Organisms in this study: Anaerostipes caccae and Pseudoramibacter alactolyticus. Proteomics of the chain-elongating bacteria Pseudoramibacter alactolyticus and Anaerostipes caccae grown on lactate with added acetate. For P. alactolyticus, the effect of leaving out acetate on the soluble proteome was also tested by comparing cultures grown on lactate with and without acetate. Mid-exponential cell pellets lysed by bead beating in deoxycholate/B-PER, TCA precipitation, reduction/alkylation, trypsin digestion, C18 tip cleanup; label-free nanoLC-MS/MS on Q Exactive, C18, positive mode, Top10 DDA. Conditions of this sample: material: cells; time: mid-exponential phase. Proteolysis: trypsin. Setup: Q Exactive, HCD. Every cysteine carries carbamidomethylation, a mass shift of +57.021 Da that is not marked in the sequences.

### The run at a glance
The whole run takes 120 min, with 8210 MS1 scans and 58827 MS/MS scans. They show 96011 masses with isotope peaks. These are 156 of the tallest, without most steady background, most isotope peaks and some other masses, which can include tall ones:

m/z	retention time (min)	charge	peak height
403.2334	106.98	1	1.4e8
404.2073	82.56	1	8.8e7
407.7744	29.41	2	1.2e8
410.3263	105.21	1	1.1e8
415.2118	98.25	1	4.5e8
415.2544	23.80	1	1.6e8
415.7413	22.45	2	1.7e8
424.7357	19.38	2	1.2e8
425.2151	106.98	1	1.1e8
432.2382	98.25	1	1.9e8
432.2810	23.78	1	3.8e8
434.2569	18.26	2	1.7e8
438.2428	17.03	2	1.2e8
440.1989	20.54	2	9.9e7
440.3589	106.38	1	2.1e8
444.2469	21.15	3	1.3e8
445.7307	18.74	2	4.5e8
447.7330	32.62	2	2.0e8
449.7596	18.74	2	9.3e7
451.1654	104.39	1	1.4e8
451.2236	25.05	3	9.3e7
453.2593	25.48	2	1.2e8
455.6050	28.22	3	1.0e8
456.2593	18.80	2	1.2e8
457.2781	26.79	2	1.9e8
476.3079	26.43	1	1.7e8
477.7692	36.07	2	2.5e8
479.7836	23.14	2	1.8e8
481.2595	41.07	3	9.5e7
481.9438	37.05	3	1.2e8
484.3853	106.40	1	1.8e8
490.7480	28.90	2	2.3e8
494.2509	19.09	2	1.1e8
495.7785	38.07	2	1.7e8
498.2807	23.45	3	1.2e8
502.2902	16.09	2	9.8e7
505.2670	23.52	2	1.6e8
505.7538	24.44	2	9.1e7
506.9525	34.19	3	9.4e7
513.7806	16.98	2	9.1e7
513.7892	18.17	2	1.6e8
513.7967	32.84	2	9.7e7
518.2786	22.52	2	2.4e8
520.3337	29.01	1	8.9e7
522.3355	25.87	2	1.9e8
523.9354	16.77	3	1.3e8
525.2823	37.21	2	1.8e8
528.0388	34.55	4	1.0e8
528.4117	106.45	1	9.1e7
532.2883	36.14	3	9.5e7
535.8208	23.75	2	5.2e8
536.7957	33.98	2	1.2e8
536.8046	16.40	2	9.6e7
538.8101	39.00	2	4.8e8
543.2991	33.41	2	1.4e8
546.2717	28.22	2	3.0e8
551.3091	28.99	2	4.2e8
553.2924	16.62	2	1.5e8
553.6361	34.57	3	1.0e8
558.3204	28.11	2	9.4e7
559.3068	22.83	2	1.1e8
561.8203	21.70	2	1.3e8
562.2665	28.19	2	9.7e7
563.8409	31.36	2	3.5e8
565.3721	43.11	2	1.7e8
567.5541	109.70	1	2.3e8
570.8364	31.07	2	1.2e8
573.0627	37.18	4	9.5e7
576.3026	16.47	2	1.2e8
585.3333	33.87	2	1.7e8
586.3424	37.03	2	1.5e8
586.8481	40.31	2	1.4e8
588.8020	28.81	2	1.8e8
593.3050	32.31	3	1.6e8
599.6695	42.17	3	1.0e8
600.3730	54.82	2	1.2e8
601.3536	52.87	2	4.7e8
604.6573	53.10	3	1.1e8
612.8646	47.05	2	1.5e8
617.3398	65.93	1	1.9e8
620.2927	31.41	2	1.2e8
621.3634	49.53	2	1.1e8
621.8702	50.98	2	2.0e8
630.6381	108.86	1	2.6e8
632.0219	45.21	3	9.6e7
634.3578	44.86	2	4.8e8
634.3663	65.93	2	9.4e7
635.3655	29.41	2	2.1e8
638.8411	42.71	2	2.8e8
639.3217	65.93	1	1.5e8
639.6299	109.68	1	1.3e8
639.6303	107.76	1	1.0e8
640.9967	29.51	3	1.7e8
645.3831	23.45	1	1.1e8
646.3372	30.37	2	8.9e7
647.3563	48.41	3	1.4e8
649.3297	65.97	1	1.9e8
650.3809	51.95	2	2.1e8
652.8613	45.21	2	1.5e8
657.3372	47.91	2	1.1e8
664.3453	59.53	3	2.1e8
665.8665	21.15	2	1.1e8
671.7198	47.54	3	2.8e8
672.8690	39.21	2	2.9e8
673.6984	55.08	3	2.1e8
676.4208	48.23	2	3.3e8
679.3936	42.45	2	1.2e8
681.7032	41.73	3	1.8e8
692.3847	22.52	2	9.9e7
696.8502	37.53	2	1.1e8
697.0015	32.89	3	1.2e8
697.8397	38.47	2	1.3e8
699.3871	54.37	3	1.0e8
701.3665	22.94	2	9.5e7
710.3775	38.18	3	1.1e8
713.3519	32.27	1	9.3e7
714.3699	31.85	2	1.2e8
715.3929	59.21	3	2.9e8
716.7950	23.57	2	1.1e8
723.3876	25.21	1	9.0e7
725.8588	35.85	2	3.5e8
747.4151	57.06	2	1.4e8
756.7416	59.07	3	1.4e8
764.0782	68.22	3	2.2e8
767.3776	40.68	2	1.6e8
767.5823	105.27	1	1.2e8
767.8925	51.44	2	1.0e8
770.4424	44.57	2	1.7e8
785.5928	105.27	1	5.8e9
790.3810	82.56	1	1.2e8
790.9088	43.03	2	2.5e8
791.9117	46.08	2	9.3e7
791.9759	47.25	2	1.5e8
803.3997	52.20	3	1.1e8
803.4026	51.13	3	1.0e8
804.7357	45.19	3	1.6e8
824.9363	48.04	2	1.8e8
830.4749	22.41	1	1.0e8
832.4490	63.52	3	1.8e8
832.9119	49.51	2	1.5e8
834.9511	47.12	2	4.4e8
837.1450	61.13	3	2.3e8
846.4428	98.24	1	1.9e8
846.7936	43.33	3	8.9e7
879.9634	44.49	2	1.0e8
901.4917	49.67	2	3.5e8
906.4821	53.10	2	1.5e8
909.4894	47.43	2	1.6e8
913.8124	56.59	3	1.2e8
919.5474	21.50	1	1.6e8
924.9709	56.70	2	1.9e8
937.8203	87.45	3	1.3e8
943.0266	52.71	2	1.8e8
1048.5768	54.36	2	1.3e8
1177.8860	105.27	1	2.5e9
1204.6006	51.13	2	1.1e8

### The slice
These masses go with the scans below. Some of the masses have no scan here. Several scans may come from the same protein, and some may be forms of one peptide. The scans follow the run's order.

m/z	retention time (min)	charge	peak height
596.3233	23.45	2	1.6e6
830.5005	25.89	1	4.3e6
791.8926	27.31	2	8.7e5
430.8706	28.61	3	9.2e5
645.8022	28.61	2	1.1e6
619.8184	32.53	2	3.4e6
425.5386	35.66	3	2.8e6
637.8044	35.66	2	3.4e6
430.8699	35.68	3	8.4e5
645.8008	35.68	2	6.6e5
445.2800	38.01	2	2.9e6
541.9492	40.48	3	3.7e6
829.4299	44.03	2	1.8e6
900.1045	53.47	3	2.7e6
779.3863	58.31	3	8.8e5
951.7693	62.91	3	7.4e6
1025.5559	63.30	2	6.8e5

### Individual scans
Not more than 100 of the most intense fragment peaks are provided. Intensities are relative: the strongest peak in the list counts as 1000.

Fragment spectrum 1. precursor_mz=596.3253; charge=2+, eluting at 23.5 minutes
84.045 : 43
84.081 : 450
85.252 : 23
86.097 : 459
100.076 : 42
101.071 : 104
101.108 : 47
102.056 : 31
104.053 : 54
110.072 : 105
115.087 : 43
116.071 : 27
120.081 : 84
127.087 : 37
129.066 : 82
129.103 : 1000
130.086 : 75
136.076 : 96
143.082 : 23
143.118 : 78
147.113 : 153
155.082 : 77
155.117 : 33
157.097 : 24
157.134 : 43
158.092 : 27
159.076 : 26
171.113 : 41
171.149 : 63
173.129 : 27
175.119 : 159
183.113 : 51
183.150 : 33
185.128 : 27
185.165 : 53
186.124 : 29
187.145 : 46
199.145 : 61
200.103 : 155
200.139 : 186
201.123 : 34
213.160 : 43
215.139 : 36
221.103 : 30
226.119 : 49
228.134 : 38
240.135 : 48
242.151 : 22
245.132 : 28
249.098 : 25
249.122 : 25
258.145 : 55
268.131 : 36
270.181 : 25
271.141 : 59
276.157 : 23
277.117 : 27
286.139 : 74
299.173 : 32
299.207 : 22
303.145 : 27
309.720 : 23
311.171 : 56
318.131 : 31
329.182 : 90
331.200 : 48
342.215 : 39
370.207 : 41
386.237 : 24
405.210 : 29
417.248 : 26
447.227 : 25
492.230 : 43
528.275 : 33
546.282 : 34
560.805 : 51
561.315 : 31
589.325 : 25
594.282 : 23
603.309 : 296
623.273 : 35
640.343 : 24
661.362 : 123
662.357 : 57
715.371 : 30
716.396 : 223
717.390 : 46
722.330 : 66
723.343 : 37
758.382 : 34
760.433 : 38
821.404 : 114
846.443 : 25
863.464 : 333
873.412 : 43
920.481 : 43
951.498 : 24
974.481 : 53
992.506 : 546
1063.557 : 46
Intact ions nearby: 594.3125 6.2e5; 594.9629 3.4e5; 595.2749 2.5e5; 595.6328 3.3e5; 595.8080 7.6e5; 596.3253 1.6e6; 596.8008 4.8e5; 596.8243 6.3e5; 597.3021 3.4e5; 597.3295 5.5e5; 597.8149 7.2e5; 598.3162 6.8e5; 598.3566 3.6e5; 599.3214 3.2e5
What it could be:
  AKEFIGEIER	almost certain, 99%
Peaks accounted for: imm(E-H2O) at 84.05; imm(K-NH3) at 84.08; imm(L/I) at 86.10; imm(K) at 101.11; imm(E) at 102.06; imm(F) at 120.08; y1-NH3 at 158.09; y1 at 175.12; b2-NH3 at 183.11; b2 at 200.14; b3-H2O at 311.17; b3 at 329.18; y3 at 417.25; int EFIG at 447.23; y4-H2O at 528.28; y9 2+ at 560.81; y5 at 603.31; y6 at 716.40; y7-NH3 at 846.44; y7 at 863.46; y8 at 992.51

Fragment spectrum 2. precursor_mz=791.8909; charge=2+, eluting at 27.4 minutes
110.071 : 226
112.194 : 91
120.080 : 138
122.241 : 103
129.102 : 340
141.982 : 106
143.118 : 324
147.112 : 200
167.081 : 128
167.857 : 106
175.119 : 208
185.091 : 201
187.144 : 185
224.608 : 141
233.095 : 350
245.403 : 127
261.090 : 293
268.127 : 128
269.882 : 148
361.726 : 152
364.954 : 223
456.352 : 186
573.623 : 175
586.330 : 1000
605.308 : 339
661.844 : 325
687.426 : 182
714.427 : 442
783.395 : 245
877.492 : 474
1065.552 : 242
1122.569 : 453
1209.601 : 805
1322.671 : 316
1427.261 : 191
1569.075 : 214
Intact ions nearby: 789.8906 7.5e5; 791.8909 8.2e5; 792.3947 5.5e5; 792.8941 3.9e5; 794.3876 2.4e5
What it could be:
  EMLSGGMYKPSLNR	almost certain, 99%
Peaks accounted for: int PS-H2O at 167.08; y1 at 175.12; int PS at 185.09; a2 at 233.10; b2 at 261.09; y5 at 586.33; y11 2+ at 605.31; y12 2+ at 661.84; y6 at 714.43; y7 at 877.49; y9 at 1065.55; y10 at 1122.57; y11 at 1209.60; y12 at 1322.67

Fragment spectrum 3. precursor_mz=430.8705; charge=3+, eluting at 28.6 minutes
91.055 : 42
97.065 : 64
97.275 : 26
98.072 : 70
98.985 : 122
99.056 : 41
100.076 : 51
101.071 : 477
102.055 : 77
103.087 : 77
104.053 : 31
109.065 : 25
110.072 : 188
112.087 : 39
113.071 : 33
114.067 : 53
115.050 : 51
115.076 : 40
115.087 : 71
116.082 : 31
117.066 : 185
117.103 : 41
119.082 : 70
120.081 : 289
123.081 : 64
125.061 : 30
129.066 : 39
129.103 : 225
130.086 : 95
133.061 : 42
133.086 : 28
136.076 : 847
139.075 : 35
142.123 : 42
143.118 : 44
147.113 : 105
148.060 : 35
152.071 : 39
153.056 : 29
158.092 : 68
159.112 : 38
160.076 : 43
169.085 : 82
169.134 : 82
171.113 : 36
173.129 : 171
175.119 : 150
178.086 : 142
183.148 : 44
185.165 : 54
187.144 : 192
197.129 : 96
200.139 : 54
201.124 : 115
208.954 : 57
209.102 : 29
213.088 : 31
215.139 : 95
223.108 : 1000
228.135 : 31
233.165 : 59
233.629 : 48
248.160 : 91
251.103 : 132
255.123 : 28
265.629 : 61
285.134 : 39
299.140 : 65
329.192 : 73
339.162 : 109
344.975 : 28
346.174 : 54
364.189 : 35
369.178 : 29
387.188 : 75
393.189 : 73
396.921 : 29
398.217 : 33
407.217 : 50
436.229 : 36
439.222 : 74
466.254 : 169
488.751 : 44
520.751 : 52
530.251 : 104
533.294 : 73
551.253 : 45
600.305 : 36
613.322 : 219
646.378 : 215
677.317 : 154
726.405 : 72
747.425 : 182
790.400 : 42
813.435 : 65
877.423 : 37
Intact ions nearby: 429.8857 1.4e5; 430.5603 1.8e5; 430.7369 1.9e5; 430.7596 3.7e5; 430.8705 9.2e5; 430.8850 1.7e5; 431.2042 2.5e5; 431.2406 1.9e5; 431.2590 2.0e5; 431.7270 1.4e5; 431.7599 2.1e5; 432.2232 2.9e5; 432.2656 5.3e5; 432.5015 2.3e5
What it could be:
  SYYSIFHAM(+15.99)R	almost certain, 99%
Peaks accounted for: imm(M) at 104.05; imm(H) at 110.07; imm(R-NH3) at 112.09; imm(F) at 120.08; imm(Y) at 136.08; y1-NH3 at 158.09; y1 at 175.12; a2 at 223.11; y4-CH4SO 2+ at 233.63; b2 at 251.10; y4 2+ at 265.63; y3-CH4SO at 329.19; y5 2+ at 339.16; y6-NH3 2+ at 387.19; y3 at 393.19; int IFH at 398.22; y7 2+ at 439.22; y4-CH4SO at 466.25; y8-CH4SO 2+ at 488.75; y8 2+ at 520.75; y4 at 530.25; y5-CH4SO at 613.32; y5 at 677.32; y6-CH4SO at 726.41; y6 at 790.40; y7-CH4SO at 813.44; y7 at 877.42

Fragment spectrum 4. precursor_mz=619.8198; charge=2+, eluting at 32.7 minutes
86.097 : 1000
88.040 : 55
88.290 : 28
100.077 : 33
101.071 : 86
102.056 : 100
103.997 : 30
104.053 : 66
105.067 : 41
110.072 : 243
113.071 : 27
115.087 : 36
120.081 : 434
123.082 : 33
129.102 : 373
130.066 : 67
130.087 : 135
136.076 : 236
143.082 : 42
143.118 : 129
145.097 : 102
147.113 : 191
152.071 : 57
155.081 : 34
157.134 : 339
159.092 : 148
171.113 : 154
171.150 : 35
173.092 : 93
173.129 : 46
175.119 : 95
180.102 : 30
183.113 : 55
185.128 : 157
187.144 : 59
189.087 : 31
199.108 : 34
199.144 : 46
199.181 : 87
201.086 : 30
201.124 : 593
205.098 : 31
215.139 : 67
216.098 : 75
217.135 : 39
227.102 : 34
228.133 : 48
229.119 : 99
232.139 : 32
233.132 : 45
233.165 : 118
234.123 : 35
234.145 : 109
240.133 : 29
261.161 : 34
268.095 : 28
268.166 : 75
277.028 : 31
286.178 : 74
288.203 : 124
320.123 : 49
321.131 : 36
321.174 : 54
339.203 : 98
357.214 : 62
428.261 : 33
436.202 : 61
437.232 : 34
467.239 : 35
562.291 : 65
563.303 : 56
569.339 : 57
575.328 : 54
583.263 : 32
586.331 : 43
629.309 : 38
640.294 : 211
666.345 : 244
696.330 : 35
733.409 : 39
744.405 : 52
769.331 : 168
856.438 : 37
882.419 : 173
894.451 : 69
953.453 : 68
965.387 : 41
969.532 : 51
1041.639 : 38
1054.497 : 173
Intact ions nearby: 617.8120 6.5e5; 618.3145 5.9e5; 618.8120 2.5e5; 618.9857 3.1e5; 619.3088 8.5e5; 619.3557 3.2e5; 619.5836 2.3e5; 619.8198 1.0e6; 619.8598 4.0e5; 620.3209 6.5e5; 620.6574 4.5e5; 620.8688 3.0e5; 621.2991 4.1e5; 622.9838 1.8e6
What it could be:
  AITALEGFDSSK	almost certain, 99%
Peaks accounted for: imm(L/I) at 86.10; imm(D) at 88.04; imm(E) at 102.06; imm(F) at 120.08; y1-H2O at 129.10; y1-NH3 at 130.09; int TA-CO at 145.10; y1 at 147.11; int TA-H2O at 155.08; a2 at 157.13; int TA at 173.09; b2 at 185.13; int IT-CO at 187.14; int GF at 205.10; int IT at 215.14; y2 at 234.15; b3-H2O at 268.17; b3 at 286.18; int GFD at 320.12; y3 at 321.17; b4-H2O at 339.20; b4 at 357.21; y4 at 436.20; y5 at 583.26; y6 at 640.29; y7 at 769.33; y8 at 882.42; y9 at 953.45; y10 at 1054.50

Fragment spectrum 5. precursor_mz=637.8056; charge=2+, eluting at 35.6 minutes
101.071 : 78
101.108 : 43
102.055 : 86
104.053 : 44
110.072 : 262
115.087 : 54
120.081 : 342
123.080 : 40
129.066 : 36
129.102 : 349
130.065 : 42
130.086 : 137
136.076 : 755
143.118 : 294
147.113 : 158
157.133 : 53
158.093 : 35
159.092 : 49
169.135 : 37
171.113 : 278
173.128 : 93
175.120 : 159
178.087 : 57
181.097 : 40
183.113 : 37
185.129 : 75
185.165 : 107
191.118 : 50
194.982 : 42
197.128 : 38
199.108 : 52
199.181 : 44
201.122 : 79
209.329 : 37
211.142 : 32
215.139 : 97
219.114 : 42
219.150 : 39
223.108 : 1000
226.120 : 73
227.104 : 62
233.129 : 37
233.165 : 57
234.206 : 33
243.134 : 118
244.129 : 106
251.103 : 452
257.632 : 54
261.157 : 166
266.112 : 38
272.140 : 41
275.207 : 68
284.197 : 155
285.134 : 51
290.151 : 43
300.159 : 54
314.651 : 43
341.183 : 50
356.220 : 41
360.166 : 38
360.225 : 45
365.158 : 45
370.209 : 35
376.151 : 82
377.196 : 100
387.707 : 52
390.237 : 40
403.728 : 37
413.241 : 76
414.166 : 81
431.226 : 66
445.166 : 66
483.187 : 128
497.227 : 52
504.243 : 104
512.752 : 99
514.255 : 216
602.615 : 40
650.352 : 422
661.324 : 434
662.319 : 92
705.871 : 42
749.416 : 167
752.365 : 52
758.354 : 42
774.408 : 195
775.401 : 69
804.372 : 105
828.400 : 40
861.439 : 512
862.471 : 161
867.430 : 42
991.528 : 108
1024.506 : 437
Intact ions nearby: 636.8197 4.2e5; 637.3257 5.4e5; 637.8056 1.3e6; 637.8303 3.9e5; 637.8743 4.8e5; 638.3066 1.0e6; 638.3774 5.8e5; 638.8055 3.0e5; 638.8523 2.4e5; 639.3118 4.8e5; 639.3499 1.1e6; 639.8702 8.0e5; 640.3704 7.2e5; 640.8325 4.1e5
Against scan 3, this peptide measures about 15.99 Da lighter. Shared peaks include that scan's b2 and y1. Moved by the same mass: that scan's y3 to 377.20, y4 to 514.26, y5 to 661.32, y6 to 774.41, y7 to 861.44.
What it could be:
  SYYSIFHAMR	almost certain, 99%
Peaks accounted for: imm(M) at 104.05; imm(H) at 110.07; imm(F) at 120.08; imm(Y) at 136.08; y1-NH3 at 158.09; int SI-CO at 173.13; y1 at 175.12; int SI-H2O at 183.11; int SI at 201.12; a2 at 223.11; b2 at 251.10; int FH at 285.13; y3-NH3 at 360.17; y3 at 377.20; y6 2+ at 387.71; b3 at 414.17; y7 2+ at 431.23; b4-H2O at 483.19; y4-NH3 at 497.23; y8-NH3 2+ at 504.24; y8 2+ at 512.75; y4 at 514.26; y5 at 661.32; y6 at 774.41; y7 at 861.44; y8 at 1024.51

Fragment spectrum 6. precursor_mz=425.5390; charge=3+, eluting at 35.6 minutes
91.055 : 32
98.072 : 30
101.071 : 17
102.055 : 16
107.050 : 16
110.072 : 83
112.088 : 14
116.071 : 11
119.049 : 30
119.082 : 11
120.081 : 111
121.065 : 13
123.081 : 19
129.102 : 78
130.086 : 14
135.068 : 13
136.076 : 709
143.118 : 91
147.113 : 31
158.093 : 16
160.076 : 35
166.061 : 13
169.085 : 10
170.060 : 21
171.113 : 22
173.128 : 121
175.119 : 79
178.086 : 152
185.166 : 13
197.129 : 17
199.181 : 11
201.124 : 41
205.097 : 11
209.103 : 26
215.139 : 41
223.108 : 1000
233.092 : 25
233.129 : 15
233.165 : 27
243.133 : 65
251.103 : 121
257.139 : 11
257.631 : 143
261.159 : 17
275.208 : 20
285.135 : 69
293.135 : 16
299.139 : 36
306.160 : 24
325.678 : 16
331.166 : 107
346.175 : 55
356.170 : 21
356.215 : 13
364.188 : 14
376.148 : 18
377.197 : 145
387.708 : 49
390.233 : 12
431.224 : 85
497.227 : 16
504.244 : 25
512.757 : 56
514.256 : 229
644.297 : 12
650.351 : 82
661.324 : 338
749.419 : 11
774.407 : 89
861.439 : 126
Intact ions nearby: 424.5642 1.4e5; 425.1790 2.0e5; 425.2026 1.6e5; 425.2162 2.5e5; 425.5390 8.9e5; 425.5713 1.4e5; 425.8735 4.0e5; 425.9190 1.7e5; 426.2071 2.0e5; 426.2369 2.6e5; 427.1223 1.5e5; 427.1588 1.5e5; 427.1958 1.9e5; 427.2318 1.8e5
The same neutral mass as scan 5, in a different charge state and at about the same time. The peaks in common include scan 5's y3, y4, y5, y6, y6 2+, y7, y7 2+ and y8 2+.
What it could be:
  SYYSIFHAMR	almost certain, 99%
Peaks accounted for: imm(H) at 110.07; imm(R-NH3) at 112.09; imm(F) at 120.08; imm(Y) at 136.08; y1-NH3 at 158.09; int SI-CO at 173.13; y1 at 175.12; int SI at 201.12; int HA at 209.10; a2 at 223.11; b2-H2O at 233.09; int IF-CO at 233.17; b2 at 251.10; int FH-CO at 257.14; y4 2+ at 257.63; int IF at 261.16; int FH at 285.14; y2 at 306.16; y5 2+ at 331.17; int YSI-H2O at 346.18; int FHA at 356.17; int YSI at 364.19; y3 at 377.20; y6 2+ at 387.71; y7 2+ at 431.22; y4-NH3 at 497.23; y8-NH3 2+ at 504.24; y8 2+ at 512.76; y4 at 514.26; y5-NH3 at 644.30; y5 at 661.32; y6 at 774.41; y7 at 861.44

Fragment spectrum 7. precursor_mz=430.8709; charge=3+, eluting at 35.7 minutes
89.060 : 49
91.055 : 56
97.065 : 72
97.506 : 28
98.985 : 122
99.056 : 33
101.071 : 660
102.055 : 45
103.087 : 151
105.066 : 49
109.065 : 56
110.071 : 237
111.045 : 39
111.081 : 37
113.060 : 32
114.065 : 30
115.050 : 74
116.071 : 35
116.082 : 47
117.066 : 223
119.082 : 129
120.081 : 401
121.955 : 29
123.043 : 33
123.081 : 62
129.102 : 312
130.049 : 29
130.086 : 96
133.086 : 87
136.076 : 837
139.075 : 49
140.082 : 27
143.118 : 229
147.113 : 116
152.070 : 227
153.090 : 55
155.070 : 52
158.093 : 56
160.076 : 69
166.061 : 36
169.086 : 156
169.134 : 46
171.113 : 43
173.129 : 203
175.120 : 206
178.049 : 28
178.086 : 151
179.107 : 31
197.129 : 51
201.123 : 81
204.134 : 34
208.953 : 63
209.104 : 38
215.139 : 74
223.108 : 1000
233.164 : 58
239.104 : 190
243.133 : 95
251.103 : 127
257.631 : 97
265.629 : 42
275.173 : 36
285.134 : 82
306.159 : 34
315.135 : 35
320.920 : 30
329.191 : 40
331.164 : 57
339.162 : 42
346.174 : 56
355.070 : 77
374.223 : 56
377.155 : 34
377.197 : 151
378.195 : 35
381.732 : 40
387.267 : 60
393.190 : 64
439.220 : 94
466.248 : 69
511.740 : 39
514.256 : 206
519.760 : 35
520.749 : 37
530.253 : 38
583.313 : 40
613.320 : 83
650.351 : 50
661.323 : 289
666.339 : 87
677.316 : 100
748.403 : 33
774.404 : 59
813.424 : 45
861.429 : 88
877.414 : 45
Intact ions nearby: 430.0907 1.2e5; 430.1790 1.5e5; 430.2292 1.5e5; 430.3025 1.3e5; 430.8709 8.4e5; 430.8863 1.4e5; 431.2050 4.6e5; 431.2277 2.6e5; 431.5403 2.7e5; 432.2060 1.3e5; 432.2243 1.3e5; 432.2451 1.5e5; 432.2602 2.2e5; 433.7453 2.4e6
The same precursor as scan 3, but 7 min later. Shared peaks include scan 3's y1, y3, y4, y4 2+, y5, y5 2+, y7 2+ and y8 2+.
What it could be:
  SYYSIFHAM(+15.99)R	almost certain, 98%
Peaks accounted for: imm(H) at 110.07; imm(F) at 120.08; imm(Y) at 136.08; y1-NH3 at 158.09; y1 at 175.12; a2 at 223.11; b2 at 251.10; y4 2+ at 265.63; y3-CH4SO at 329.19; y5 2+ at 339.16; y3 at 393.19; y7 2+ at 439.22; y4-CH4SO at 466.25; y8-H2O 2+ at 511.74; y8 2+ at 520.75; y4 at 530.25; y5-CH4SO at 613.32; y5 at 677.32

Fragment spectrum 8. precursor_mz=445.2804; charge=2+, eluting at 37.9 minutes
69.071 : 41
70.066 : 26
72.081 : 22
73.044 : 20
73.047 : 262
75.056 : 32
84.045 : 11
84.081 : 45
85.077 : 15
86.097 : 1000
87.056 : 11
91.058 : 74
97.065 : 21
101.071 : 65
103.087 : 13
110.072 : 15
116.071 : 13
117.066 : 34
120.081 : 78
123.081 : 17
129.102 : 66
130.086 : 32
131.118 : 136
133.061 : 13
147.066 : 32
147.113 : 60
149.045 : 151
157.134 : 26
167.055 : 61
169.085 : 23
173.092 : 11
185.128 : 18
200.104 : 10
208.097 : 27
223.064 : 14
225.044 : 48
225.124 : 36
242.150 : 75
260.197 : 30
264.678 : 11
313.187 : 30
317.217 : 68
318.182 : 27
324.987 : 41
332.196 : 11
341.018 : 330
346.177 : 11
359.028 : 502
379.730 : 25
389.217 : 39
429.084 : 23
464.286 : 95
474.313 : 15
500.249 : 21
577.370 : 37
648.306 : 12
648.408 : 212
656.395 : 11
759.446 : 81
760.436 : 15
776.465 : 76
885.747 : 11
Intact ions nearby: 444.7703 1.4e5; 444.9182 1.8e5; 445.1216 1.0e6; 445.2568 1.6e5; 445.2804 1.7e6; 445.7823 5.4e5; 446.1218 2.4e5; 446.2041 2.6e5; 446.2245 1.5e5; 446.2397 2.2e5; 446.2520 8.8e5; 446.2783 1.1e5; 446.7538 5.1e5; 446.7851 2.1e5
What it could be:
  IQALFGLK	almost certain, 99%
Peaks accounted for: imm(Q-NH3) at 84.05; imm(K-NH3) at 84.08; imm(L/I) at 86.10; imm(Q) at 101.07; imm(F) at 120.08; y1-H2O at 129.10; y1-NH3 at 130.09; y1 at 147.11; int AL-CO at 157.13; int AL at 185.13; int QA at 200.10; b2-NH3 at 225.12; b2 at 242.15; y2 at 260.20; b3 at 313.19; y3 at 317.22; int LFG at 318.18; int ALF at 332.20; int ALFG at 389.22; y4 at 464.29; y5 at 577.37; y6 at 648.41; y7-NH3 at 759.45; y7 at 776.47

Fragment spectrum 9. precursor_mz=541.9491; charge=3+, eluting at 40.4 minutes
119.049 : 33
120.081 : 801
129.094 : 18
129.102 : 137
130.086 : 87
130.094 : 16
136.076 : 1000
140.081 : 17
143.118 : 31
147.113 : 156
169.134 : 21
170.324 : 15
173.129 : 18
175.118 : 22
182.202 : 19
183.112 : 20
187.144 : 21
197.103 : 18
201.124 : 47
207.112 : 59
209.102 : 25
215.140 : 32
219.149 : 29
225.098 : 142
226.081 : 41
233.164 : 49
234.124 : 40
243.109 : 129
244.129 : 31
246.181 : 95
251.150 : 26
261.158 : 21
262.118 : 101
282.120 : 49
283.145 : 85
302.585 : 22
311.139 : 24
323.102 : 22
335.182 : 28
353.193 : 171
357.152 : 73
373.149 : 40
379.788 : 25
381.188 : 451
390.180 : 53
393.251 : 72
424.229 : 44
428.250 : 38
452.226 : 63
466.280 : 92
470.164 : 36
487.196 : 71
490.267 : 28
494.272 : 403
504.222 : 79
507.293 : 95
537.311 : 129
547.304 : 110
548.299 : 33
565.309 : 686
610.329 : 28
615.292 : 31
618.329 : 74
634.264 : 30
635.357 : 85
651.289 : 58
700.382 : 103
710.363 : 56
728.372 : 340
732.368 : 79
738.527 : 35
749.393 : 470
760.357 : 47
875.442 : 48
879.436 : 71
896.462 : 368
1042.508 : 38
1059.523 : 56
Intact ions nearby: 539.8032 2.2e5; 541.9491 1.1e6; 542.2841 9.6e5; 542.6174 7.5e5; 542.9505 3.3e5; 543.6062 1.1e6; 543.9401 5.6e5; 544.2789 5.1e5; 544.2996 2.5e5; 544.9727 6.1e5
What it could be:
  HSGVIAYFNQNFVK	almost certain, 99%
Peaks accounted for: imm(F) at 120.08; y1-H2O at 129.10; y1-NH3 at 130.09; imm(Y) at 136.08; y1 at 147.11; a2 at 197.10; b2 at 225.10; int FN-CO at 234.12; int NQ at 243.11; int SGV at 244.13; y2 at 246.18; int FN at 262.12; b3 at 282.12; int YF-CO at 283.15; int YF at 311.14; a4 at 353.19; int NQN at 357.15; b4 at 381.19; int FNQ at 390.18; y3 at 393.25; a5 at 466.28; y4-NH3 at 490.27; b5 at 494.27; int FNQN at 504.22; y4 at 507.29; a6 at 537.31; b6-H2O at 547.30; b6 at 565.31; y5-NH3 at 618.33; y5 at 635.36; a7 at 700.38; b7-H2O at 710.36; b7 at 728.37; y6-NH3 at 732.37; y6 at 749.39; b8 at 875.44; y7-NH3 at 879.44; y7 at 896.46; y8-NH3 at 1042.51; y8 at 1059.52

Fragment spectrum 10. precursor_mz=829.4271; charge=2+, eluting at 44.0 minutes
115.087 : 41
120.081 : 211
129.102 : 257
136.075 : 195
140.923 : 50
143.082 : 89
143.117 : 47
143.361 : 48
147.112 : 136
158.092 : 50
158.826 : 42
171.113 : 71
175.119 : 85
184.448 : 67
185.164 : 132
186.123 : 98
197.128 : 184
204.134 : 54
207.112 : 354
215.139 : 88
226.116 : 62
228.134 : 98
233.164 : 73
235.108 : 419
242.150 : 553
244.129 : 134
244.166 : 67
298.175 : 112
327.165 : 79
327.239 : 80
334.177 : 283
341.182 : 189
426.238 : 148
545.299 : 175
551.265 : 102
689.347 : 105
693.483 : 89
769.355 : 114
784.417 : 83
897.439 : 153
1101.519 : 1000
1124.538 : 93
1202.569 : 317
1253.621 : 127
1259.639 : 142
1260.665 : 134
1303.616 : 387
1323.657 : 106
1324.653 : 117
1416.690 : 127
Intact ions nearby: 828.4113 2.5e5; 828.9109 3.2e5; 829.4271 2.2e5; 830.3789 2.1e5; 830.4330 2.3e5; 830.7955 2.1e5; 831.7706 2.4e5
What it could be:
  AAVITTPWEQLDGEK	almost certain, 98%
Peaks accounted for: a2 at 115.09; y1-H2O at 129.10; b2 at 143.08; y1 at 147.11; b3 at 242.15; y9 2+ at 551.27; y6 at 689.35; int PWEQLD at 769.36; y9 at 1101.52; y10 at 1202.57; y11 at 1303.62; y12 at 1416.69

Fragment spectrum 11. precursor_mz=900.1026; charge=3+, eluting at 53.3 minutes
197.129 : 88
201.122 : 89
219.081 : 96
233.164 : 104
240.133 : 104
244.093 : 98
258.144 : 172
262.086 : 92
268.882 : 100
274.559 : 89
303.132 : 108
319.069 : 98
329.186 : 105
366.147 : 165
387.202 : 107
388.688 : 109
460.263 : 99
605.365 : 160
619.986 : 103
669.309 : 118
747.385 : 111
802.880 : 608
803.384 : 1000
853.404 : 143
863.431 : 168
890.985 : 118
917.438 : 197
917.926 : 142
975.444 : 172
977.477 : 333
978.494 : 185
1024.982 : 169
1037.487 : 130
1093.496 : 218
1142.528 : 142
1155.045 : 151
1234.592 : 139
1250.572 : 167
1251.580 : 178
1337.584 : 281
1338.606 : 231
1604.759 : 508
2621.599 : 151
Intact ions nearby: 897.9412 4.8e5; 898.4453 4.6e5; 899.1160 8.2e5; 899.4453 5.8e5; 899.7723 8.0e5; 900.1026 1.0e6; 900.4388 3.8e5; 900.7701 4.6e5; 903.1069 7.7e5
What it could be: no reliable match

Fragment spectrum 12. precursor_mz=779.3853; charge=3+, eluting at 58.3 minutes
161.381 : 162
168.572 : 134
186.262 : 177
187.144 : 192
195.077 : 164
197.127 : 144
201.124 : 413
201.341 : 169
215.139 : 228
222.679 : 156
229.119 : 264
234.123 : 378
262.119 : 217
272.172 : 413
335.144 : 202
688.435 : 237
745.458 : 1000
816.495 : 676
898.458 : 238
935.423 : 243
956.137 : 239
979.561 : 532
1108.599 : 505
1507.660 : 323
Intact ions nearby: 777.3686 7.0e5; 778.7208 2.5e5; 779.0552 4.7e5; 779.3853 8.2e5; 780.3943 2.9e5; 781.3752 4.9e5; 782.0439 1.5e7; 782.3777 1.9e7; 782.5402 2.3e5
What it could be:
  NFGEFYNNQIEYAGTVILSR picked at isotope +1	highly likely, 85%
Peaks accounted for: int TV at 201.12; a2 at 234.12; b2 at 262.12; y6 at 688.44; y7 at 745.46; y8 at 816.50; y9 at 979.56; y10 at 1108.60

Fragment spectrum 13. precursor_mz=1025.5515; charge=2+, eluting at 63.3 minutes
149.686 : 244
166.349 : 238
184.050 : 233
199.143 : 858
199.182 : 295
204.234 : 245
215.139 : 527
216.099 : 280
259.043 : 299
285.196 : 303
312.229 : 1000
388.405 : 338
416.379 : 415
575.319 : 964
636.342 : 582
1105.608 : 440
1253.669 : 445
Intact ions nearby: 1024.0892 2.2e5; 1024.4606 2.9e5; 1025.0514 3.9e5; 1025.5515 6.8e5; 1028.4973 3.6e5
What it could be:
  VVLIENEFGEIGIDGGFLK picked at isotope +1	about even, 60%
Peaks accounted for: b2 at 199.14; b3 at 312.23; y6 at 636.34; y11 at 1105.61

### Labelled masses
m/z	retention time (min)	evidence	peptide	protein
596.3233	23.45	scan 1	AKEFIGEIER	HEPN domain protein (B0MF10)
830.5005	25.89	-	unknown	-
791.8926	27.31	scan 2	EMLSGGMYKPSLNR	HEPN domain protein (B0MF10)
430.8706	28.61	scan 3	SYYSIFHAM(+15.99)R	HEPN domain protein (B0MF10)
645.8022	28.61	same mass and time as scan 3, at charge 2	SYYSIFHAM(+15.99)R	HEPN domain protein (B0MF10)
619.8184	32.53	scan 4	AITALEGFDSSK	HEPN domain protein (B0MF10)
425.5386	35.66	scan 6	SYYSIFHAMR	HEPN domain protein (B0MF10)
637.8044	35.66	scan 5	SYYSIFHAMR	HEPN domain protein (B0MF10)
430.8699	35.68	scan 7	SYYSIFHAM(+15.99)R	HEPN domain protein (B0MF10)
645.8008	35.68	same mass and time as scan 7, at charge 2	SYYSIFHAM(+15.99)R	HEPN domain protein (B0MF10)
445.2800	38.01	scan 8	IQALFGLK	CobW/P47K family protein (B0M9D0)
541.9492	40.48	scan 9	HSGVIAYFNQNFVK	HEPN domain protein (B0MF10)
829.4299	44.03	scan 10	AAVITTPWEQLDGEK	CobW/P47K family protein (B0M9D0)
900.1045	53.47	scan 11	unknown	-
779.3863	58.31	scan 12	NFGEFYNNQIEYAGTVILSR picked at isotope +1	CobW/P47K family protein (B0M9D0)
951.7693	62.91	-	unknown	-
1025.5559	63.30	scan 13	VVLIENEFGEIGIDGGFLK picked at isotope +1 (uncertain)	CobW/P47K family protein (B0M9D0), if the peptide is right

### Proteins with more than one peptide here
- Scans 1, 2, 3, 4, 5, 6, 7 and 9: 5 peptides of HEPN domain protein (ANACAC_02345, B0MF10, Anaerostipes caccae). These scans cover residues 24-73 and 115-124 of its 132 residues.
- Scans 8, 10 and 12: 3 peptides of CobW/P47K family protein (ANACAC_00093, B0M9D0, Anaerostipes caccae). These scans cover residues 150-169, 192-206 and 342-349 of its 349 residues. Scan 13 may belong here too.